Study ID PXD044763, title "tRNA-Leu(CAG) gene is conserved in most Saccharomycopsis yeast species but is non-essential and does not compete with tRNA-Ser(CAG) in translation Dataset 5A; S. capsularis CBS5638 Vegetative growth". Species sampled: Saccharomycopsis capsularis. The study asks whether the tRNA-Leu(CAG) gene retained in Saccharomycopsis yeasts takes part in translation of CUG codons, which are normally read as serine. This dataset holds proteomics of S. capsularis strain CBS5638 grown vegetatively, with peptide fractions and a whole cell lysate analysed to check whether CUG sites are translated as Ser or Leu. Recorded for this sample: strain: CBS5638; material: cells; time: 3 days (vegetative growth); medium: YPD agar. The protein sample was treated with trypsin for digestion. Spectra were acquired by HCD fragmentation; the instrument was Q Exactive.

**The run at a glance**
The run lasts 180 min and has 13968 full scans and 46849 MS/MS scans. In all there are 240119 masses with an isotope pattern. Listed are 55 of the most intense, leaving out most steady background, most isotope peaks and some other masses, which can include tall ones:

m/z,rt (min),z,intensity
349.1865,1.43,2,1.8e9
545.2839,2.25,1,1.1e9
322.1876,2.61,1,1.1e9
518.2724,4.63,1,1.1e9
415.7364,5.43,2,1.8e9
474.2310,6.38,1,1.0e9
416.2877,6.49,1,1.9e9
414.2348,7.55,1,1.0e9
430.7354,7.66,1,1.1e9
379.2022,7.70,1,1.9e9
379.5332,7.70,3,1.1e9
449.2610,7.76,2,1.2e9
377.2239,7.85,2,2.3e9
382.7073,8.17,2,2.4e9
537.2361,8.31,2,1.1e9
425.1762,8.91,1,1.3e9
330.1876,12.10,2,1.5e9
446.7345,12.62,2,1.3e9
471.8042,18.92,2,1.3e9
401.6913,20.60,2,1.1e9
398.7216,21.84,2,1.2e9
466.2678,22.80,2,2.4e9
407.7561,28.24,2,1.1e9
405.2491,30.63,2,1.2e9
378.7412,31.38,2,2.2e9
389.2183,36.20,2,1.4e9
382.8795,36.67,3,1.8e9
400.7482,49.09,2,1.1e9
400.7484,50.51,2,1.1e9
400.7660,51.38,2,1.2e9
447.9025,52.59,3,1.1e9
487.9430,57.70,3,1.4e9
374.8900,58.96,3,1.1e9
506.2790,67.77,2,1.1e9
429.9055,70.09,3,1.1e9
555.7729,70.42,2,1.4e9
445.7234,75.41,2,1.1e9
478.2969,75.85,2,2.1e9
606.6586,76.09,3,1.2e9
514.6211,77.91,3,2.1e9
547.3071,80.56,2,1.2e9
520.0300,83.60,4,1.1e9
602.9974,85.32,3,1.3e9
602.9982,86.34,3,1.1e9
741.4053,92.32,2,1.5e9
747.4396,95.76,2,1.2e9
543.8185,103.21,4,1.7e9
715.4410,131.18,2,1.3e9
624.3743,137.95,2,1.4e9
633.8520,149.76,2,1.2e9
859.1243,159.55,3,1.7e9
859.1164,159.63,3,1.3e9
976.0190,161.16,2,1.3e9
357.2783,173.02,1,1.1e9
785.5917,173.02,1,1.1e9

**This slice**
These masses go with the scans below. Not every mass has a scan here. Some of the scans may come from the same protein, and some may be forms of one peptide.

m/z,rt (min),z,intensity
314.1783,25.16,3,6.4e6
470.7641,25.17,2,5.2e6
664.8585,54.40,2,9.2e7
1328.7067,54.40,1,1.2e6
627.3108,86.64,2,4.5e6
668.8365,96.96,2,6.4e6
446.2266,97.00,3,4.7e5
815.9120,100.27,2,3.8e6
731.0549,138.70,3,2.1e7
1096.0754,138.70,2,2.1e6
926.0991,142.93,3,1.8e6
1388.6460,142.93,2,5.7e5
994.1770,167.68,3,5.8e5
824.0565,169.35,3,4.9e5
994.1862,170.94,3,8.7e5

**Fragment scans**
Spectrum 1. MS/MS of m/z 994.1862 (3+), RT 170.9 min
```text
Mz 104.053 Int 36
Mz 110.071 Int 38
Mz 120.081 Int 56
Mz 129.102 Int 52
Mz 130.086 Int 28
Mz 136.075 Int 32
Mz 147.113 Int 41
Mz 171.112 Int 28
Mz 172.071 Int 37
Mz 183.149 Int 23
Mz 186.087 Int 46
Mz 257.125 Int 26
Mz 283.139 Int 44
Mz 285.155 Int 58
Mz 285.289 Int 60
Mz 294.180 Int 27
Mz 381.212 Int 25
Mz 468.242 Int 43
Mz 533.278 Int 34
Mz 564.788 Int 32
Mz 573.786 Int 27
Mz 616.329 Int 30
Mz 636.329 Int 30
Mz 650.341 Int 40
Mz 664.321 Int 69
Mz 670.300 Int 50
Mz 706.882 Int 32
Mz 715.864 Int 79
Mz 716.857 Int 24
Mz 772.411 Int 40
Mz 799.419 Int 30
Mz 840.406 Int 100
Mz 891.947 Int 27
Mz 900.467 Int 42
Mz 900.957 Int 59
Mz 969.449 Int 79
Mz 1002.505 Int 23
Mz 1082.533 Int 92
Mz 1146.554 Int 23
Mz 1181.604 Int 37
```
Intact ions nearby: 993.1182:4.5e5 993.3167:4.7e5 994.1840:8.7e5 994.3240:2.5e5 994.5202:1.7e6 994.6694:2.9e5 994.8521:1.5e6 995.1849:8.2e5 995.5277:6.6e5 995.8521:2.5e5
Peptide: MPANLHPLQSGIGNIANAVIEGLAESSFK as its M+2 isotope (85%)
Source protein: Acetyl-CoA hydrolase (DASC09_011680, A0AAV5QG76, Saccharomycopsis crataegensis)
Peak labels:
* 715.86 = b14^2+
* 664.32 = b6
* 285.16 = int IGN
* 120.08 = immonium F
* 129.10 = y1-H2O
* 186.09 = int AN
* 283.14 = int PAN
* 468.24 = y4
* 900.47 = b18^2+
* 147.11 = y1
* 772.41 = b15^2+
* 110.07 = immonium H
* 172.07 = int GN
* 104.05 = immonium M
* 533.28 = int PANLH
* 564.79 = b11-H2O^2+
* 799.42 = b16-NH3^2+
* 636.33 = a6
* 130.09 = y1-NH3
* 171.11 = int GI
* 573.79 = b11^2+
* 891.95 = b18-NH3^2+
* 294.18 = y2
* 257.13 = int ANA
* 381.21 = y3
* 1002.51 = b9
* 1146.55 = b11

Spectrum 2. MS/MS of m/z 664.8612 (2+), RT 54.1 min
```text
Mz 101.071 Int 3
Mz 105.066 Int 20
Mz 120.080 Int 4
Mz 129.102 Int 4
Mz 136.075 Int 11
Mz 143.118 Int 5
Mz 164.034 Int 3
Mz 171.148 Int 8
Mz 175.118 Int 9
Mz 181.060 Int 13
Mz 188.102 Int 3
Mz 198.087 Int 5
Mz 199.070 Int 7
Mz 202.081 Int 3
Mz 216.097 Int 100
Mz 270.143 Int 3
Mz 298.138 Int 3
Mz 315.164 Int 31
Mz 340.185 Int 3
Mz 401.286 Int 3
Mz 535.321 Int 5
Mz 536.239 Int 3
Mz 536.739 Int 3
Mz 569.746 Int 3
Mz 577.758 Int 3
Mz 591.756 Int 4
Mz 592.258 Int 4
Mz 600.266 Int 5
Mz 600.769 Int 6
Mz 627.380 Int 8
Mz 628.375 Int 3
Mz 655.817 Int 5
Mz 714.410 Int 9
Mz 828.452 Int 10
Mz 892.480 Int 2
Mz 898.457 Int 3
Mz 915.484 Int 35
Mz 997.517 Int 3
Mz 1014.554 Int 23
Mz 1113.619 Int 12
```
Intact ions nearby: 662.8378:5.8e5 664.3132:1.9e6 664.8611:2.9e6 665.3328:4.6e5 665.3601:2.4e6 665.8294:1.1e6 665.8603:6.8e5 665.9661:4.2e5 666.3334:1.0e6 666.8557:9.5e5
Peptide: SQVVSNSPEIIR (99%)
Source protein: Acetyl-CoA hydrolase (DASC09_011680, A0AAV5QG76, Saccharomycopsis crataegensis)
Peak labels:
* 216.10 = b2
* 915.48 = y8
* 315.16 = b3
* 1014.55 = y9
* 1113.62 = y10
* 828.45 = y7
* 714.41 = y6
* 175.12 = y1
* 627.38 = y5
* 199.07 = b2-NH3
* 198.09 = b2-H2O
* 202.08 = int SN
* 298.14 = b3-NH3
* 401.29 = y3
* 898.46 = y8-NH3
* 188.10 = a2
* 340.19 = int PEI
* 997.52 = y9-NH3
* 101.07 = immonium Q

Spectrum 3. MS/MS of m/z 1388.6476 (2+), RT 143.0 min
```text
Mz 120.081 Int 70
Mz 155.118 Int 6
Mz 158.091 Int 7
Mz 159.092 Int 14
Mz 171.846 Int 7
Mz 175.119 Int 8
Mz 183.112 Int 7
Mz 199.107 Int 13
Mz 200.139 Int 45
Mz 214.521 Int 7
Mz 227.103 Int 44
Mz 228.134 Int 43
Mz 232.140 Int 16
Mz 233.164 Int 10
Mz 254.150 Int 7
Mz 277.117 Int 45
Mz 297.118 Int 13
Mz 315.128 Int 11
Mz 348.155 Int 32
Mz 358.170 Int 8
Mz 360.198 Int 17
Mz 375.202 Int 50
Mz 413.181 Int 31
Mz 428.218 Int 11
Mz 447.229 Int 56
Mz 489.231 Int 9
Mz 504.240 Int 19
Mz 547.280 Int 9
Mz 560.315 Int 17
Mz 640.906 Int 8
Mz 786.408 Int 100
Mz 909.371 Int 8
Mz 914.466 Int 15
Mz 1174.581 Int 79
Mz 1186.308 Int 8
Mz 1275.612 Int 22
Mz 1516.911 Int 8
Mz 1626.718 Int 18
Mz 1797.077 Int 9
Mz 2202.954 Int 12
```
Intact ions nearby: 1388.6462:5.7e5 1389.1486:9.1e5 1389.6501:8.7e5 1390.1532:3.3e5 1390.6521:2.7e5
Peptide: NLFEAPEWYTSYTPYQPEISQGR (99%)
Source protein: Glycine cleavage system P protein (DASC09_019340, A0AAV5QJ15, Saccharomycopsis crataegensis)
Peak labels:
* 786.41 = y7
* 1174.58 = y10
* 120.08 = immonium F
* 447.23 = y4
* 375.20 = b3
* 200.14 = a2
* 277.12 = int FE
* 227.10 = int PE
* 228.13 = b2
* 348.16 = int FEA
* 413.18 = int PEW
* 504.24 = b4
* 360.20 = y3
* 560.32 = y5
* 232.14 = y2
* 914.47 = y8
* 159.09 = immonium W
* 199.11 = int TP
* 175.12 = y1
* 158.09 = y1-NH3

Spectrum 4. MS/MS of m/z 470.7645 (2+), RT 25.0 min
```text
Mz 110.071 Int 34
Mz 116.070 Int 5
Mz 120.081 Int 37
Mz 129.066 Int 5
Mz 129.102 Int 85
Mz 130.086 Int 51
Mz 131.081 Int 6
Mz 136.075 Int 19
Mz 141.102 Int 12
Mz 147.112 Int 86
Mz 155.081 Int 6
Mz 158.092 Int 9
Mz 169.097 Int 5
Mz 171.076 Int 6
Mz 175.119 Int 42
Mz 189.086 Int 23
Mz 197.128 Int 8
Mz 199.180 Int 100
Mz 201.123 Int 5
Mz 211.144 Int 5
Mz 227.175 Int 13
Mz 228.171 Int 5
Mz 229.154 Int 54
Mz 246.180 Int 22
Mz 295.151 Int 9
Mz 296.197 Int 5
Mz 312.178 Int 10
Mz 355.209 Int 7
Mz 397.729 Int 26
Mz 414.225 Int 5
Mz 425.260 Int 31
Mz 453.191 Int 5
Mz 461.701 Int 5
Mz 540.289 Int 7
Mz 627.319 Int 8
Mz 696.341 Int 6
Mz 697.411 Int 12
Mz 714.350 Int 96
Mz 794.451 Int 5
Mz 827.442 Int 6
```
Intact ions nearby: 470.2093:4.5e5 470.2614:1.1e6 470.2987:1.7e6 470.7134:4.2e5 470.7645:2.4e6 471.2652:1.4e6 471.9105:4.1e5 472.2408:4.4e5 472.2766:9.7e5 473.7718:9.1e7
Peptide: LISSDIHR (99%)
Source protein: ribose-phosphate diphosphokinase (DASC09_036400, A0AAV5QP30, Saccharomycopsis crataegensis)
Peak labels:
* 199.18 = a2
* 714.35 = y6
* 175.12 = y1
* 110.07 = immonium H
* 425.26 = y3
* 227.18 = b2
* 312.18 = y2
* 295.15 = y2-NH3
* 158.09 = y1-NH3
* 627.32 = y5
* 540.29 = y4
* 696.34 = y6-H2O
* 827.44 = y7
* 296.20 = b3-H2O
* 201.12 = int IS
* 414.23 = y7^2+

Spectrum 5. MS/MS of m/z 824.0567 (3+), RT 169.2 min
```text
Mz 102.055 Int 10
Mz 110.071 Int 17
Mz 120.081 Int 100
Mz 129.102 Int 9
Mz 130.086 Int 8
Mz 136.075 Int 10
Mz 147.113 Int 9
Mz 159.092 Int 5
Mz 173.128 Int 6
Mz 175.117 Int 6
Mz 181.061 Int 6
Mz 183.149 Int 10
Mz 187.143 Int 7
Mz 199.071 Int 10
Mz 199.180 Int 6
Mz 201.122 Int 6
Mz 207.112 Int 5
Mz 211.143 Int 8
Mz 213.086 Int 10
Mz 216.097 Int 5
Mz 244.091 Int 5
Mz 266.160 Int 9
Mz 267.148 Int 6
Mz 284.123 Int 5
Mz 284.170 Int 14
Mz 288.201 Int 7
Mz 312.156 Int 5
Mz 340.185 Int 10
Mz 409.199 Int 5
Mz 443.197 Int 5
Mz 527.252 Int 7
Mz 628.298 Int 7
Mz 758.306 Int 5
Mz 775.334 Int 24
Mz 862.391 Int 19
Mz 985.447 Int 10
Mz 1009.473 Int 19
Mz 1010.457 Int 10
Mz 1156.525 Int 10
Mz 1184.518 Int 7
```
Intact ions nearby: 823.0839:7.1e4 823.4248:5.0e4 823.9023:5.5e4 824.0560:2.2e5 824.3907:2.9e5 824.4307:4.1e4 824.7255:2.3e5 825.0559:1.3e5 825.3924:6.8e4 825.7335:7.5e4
Peptide: VPDFAN[Deamidated]EPIESLFFSFTNEHK as its M+1 isotope (80%) or VPDFANEPIESLFFSFTNEHK as its M+2 isotope (10%)
Source protein: HECT-type E3 ubiquitin transferase (DASC09_020090, A0AAV5QJ87, Saccharomycopsis crataegensis)
Peak labels (first sequence):
* 120.08 = immonium F
* 1009.47 = y8
* 862.39 = y7
* 110.07 = immonium H
* 284.17 = y2
* 213.09 = int PD
* 1156.53 = y9
* 183.15 = int PI-CO
* 340.19 = int EPI
* 102.06 = immonium E
* 266.16 = y2-H2O
* 129.10 = y1-H2O
* 147.11 = y1
* 130.09 = y1-NH3
* 211.14 = int PI
* 628.30 = y5
* 527.25 = y4
* 267.15 = y2-NH3
* 201.12 = int SL
* 173.13 = int SL-CO
* 244.09 = int NE
* 207.11 = y3^2+
* 216.10 = int TN
* 312.16 = b3

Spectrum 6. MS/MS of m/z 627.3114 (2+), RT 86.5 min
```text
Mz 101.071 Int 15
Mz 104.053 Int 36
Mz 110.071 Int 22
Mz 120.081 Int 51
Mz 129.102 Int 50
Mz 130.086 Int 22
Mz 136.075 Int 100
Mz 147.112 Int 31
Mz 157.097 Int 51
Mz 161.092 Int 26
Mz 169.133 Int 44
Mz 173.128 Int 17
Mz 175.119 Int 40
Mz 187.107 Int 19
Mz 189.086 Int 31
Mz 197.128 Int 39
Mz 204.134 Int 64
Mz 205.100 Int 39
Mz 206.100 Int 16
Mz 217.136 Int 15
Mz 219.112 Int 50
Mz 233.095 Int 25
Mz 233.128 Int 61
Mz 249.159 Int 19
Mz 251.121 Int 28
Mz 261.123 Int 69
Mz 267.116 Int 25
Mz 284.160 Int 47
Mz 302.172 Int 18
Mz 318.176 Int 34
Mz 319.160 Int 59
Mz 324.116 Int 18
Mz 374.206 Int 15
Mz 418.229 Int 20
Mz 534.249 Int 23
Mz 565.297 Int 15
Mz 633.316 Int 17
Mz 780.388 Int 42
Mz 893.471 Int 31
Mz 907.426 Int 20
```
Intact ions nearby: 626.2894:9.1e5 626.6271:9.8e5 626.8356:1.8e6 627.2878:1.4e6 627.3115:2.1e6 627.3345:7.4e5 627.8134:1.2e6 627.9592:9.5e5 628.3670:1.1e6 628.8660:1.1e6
Peptide: TSLMQQFVN[Deamidated]GK (98%)
Source protein: Rab family GTPase (DASC09_009890, A0AAV5QG78, Saccharomycopsis crataegensis)
Peak labels:
* 204.13 = y2
* 319.16 = y3
* 120.08 = immonium F
* 129.10 = y1-H2O
* 284.16 = b3-H2O
* 104.05 = immonium M
* 189.09 = b2
* 147.11 = y1
* 161.09 = a2
* 130.09 = y1-NH3
* 418.23 = y4
* 187.11 = y2-NH3
* 302.17 = b3
* 565.30 = y5
* 101.07 = immonium Q

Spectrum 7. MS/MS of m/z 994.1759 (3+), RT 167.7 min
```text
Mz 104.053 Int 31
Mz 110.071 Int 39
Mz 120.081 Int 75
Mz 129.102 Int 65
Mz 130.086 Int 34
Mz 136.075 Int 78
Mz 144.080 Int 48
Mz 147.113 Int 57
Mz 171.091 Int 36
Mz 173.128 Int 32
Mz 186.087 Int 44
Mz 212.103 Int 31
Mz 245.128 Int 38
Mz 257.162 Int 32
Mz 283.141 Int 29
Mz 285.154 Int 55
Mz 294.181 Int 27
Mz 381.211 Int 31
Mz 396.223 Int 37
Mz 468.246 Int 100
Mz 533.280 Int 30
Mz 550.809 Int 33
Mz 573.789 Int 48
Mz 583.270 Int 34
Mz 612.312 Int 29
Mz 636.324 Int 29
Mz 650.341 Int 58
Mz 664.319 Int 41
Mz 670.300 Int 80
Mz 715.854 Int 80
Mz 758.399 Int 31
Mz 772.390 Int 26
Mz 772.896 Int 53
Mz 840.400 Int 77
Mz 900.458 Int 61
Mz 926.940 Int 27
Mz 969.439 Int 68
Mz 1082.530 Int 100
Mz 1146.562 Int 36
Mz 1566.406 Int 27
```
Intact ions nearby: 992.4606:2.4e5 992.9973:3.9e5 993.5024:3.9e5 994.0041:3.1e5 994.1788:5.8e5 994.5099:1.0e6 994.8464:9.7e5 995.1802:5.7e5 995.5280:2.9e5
Peptide: MPANLHPLQSGIGNIANAVIEGLAESSFK as its M+2 isotope (70%) or MPANLHPLQSGIGNIAN[Deamidated]AVIEGLAESSFK as its M+1 isotope (20%)
Source protein: Acetyl-CoA hydrolase (DASC09_011680, A0AAV5QG76, Saccharomycopsis crataegensis)
Peak labels (first sequence):
* 468.25 = y4
* 715.85 = b14^2+
* 120.08 = immonium F
* 129.10 = y1-H2O
* 900.46 = b18^2+
* 650.34 = b13-NH3^2+
* 147.11 = y1
* 285.15 = int IGN
* 772.90 = b15^2+ M+1
* 573.79 = b11^2+
* 664.32 = b6
* 110.07 = immonium H
* 396.22 = int PANL
* 1146.56 = b11
* 130.09 = y1-NH3
* 104.05 = immonium M
* 381.21 = y3
* 533.28 = int PANLH
* 636.32 = a6
* 294.18 = y2
* 772.39 = b15^2+

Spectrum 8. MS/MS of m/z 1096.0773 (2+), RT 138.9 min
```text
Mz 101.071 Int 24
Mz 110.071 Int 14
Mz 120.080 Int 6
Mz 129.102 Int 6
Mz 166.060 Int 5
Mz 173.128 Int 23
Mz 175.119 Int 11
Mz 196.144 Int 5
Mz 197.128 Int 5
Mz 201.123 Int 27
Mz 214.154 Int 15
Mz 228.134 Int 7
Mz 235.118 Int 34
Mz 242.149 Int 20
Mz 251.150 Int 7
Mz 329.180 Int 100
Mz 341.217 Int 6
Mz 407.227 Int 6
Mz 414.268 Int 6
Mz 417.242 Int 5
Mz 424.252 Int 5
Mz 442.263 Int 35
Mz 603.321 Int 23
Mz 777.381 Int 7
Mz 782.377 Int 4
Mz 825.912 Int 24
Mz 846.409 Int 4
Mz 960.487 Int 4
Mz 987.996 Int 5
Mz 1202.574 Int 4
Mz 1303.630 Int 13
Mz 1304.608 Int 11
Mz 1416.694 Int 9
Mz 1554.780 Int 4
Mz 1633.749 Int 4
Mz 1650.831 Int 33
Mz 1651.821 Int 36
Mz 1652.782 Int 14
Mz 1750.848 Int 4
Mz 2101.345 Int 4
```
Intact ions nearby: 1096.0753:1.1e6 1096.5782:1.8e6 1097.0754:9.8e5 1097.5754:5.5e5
Peptide: TVQIVPHLTNEIQDWIER (99%)
Source protein: CTP synthase (DASC09_051670, A0AAV5QSI7, Saccharomycopsis crataegensis)
Peak labels:
* 329.18 = b3
* 1651.82 = y13 M+1
* 442.26 = b4
* 235.12 = int PH
* 1650.83 = y13
* 201.12 = b2
* 825.91 = y13^2+
* 101.07 = immonium Q
* 603.32 = y4
* 173.13 = a2
* 242.15 = int QI
* 214.15 = int QI-CO
* 110.07 = immonium H
* 1303.63 = y10
* 175.12 = y1
* 1416.69 = y11
* 228.13 = int VQ
* 251.15 = int HL
* 777.38 = y12^2+
* 341.22 = int VQI
* 414.27 = a4
* 417.24 = y3
* 424.25 = b4-H2O
* 197.13 = int VP
* 1202.57 = y9
* 846.41 = y6

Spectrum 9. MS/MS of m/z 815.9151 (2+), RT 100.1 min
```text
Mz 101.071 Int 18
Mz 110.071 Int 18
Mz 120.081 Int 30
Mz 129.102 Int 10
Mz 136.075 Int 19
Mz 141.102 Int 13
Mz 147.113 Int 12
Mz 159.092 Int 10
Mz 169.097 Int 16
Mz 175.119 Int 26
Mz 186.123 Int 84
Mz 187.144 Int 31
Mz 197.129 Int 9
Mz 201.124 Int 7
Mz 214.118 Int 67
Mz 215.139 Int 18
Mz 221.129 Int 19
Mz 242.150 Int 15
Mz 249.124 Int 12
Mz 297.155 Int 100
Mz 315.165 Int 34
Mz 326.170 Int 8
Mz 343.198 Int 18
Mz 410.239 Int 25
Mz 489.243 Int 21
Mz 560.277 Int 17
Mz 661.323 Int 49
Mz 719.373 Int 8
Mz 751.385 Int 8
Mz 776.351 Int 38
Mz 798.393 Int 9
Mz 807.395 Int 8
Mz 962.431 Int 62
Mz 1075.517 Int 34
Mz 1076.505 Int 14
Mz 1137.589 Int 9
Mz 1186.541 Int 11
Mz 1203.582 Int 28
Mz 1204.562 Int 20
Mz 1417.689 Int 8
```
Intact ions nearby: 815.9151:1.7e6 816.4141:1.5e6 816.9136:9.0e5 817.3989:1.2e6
Peptide: NVTIQLWDTAGQER (99%)
Source protein: Rab family GTPase (DASC09_009890, A0AAV5QG78, Saccharomycopsis crataegensis)
Peak labels:
* 297.16 = b3-H2O
* 186.12 = a2
* 214.12 = b2
* 962.43 = y8
* 661.32 = y6
* 776.35 = y7
* 1075.52 = y9
* 315.17 = b3
* 187.14 = int TI-CO
* 1203.58 = y10
* 175.12 = y1
* 410.24 = b4-H2O
* 489.24 = y4
* 215.14 = int TI
* 343.20 = int TIQ
* 101.07 = immonium Q
* 560.28 = y5
* 242.15 = int IQ
* 1186.54 = y10-NH3
* 159.09 = immonium W
* 197.13 = int TI-H2O
* 807.40 = parent-NH3^2+
* 201.12 = int VT

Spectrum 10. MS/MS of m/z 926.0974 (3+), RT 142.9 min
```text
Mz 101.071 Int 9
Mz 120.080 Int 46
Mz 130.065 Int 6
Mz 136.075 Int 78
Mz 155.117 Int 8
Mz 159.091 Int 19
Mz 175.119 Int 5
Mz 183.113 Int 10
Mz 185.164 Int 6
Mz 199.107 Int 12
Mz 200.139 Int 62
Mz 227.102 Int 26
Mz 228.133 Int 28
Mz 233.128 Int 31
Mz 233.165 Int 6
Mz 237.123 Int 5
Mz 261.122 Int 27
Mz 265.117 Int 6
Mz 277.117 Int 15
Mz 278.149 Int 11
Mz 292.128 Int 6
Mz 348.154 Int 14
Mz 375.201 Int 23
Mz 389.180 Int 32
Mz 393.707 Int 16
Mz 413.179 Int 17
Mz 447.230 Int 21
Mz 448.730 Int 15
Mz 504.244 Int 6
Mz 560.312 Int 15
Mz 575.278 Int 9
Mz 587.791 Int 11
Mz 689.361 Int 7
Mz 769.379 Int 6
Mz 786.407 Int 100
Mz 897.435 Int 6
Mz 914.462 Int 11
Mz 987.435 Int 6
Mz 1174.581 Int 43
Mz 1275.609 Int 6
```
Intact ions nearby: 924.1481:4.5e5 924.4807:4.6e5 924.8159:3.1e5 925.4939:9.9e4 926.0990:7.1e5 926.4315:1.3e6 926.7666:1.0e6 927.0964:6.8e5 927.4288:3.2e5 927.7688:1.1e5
The same neutral mass as scan 3, in a different charge state and at about the same time. The peaks in common include scan 3's b3, b4, y1, y4, y5, y7, y8 and y10.
Peptide: NLFEAPEWYTSYTPYQPEISQGR (99%)
Source protein: Glycine cleavage system P protein (DASC09_019340, A0AAV5QJ15, Saccharomycopsis crataegensis)
Peak labels:
* 786.41 = y7
* 136.08 = immonium Y
* 200.14 = a2
* 120.08 = immonium F
* 1174.58 = y10
* 389.18 = int PYQ
* 233.13 = int PY-CO
* 228.13 = b2
* 261.12 = int PY
* 227.10 = int PE
* 375.20 = b3
* 447.23 = y4
* 159.09 = immonium W
* 413.18 = int PEW
* 393.71 = y7^2+
* 448.73 = y8-H2O^2+
* 277.12 = int FE
* 560.31 = y5
* 348.15 = int FEA
* 199.11 = int TP
* 914.46 = y8
* 587.79 = y10^2+
* 575.28 = b5
* 101.07 = immonium Q
* 689.36 = y6
* 897.44 = y8-NH3
* 292.13 = int YQ
* 265.12 = int YT
* 504.24 = b4
* 769.38 = y7-NH3
* 175.12 = y1
* 237.12 = int YT-CO

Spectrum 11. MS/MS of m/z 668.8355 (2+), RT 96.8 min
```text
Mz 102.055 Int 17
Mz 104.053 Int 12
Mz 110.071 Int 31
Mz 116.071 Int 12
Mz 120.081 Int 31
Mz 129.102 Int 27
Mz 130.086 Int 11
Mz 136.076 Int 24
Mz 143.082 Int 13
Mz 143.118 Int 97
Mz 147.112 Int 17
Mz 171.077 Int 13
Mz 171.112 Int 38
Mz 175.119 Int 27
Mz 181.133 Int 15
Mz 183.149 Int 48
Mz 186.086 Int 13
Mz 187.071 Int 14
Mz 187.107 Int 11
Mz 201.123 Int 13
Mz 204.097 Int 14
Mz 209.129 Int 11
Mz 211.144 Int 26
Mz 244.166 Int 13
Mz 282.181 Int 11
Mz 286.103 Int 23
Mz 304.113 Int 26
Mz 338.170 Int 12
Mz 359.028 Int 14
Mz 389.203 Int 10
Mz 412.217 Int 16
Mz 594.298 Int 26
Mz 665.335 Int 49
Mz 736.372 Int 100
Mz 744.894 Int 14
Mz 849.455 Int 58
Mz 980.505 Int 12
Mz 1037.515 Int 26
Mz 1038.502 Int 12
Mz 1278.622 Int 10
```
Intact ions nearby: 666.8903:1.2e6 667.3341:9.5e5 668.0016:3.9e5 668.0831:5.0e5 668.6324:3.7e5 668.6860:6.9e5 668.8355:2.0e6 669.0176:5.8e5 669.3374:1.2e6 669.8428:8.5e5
Peptide: GIEGMIAAANYAR (99%)
Source protein: CTP synthase (DASC09_051670, A0AAV5QSI7, Saccharomycopsis crataegensis)
Peak labels:
* 736.37 = y7
* 143.12 = a2
* 849.46 = y8
* 665.34 = y6
* 171.11 = b2
* 175.12 = y1
* 594.30 = y5
* 1037.52 = y10
* 136.08 = immonium Y
* 102.06 = immonium E
* 187.07 = int EG
* 186.09 = int AN
* 143.08 = int AA
* 104.05 = immonium M

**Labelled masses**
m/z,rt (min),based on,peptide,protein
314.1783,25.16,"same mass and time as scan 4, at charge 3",LISSDIHR,ribose-phosphate diphosphokinase (A0AAV5QP30)
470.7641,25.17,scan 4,LISSDIHR,ribose-phosphate diphosphokinase (A0AAV5QP30)
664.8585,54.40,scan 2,SQVVSNSPEIIR,Acetyl-CoA hydrolase (A0AAV5QG76)
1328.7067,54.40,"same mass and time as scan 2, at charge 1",SQVVSNSPEIIR,Acetyl-CoA hydrolase (A0AAV5QG76)
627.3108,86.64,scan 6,TSLMQQFVN[Deamidated]GK,Rab family GTPase (A0AAV5QG78)
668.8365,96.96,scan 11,GIEGMIAAANYAR,CTP synthase (A0AAV5QSI7)
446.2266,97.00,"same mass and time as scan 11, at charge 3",GIEGMIAAANYAR,CTP synthase (A0AAV5QSI7)
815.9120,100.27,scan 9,NVTIQLWDTAGQER,Rab family GTPase (A0AAV5QG78)
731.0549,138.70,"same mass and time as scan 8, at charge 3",TVQIVPHLTNEIQDWIER,CTP synthase (A0AAV5QSI7)
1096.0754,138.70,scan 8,TVQIVPHLTNEIQDWIER,CTP synthase (A0AAV5QSI7)
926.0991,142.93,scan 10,NLFEAPEWYTSYTPYQPEISQGR,Glycine cleavage system P protein (A0AAV5QJ15)
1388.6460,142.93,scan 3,NLFEAPEWYTSYTPYQPEISQGR,Glycine cleavage system P protein (A0AAV5QJ15)
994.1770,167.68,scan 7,MPANLHPLQSGIGNIANAVIEGLAESSFK as its M+2 isotope (uncertain),Acetyl-CoA hydrolase (A0AAV5QG76)
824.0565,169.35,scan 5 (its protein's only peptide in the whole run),VPDFAN[Deamidated]EPIESLFFSFTNEHK as its M+1 isotope (uncertain),HECT-type E3 ubiquitin transferase (A0AAV5QJ87) (rests on one peptide)
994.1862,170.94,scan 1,MPANLHPLQSGIGNIANAVIEGLAESSFK as its M+2 isotope,Acetyl-CoA hydrolase (A0AAV5QG76)

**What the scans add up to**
- Scans 1, 2 and 7: 2 peptides of Acetyl-CoA hydrolase (DASC09_011680, A0AAV5QG76, Saccharomycopsis crataegensis). These scans cover residues 264-292 and 347-358 of its 523 residues.
- Scans 6 and 9: 2 peptides of Rab family GTPase (DASC09_009890, A0AAV5QG78, Saccharomycopsis crataegensis). These scans cover residues 22-32 and 56-69 of its 207 residues.
- Scans 8 and 11: 2 peptides of CTP synthase (DASC09_051670, A0AAV5QSI7, Saccharomycopsis crataegensis). These scans cover residues 110-127 and 380-392 of its 577 residues.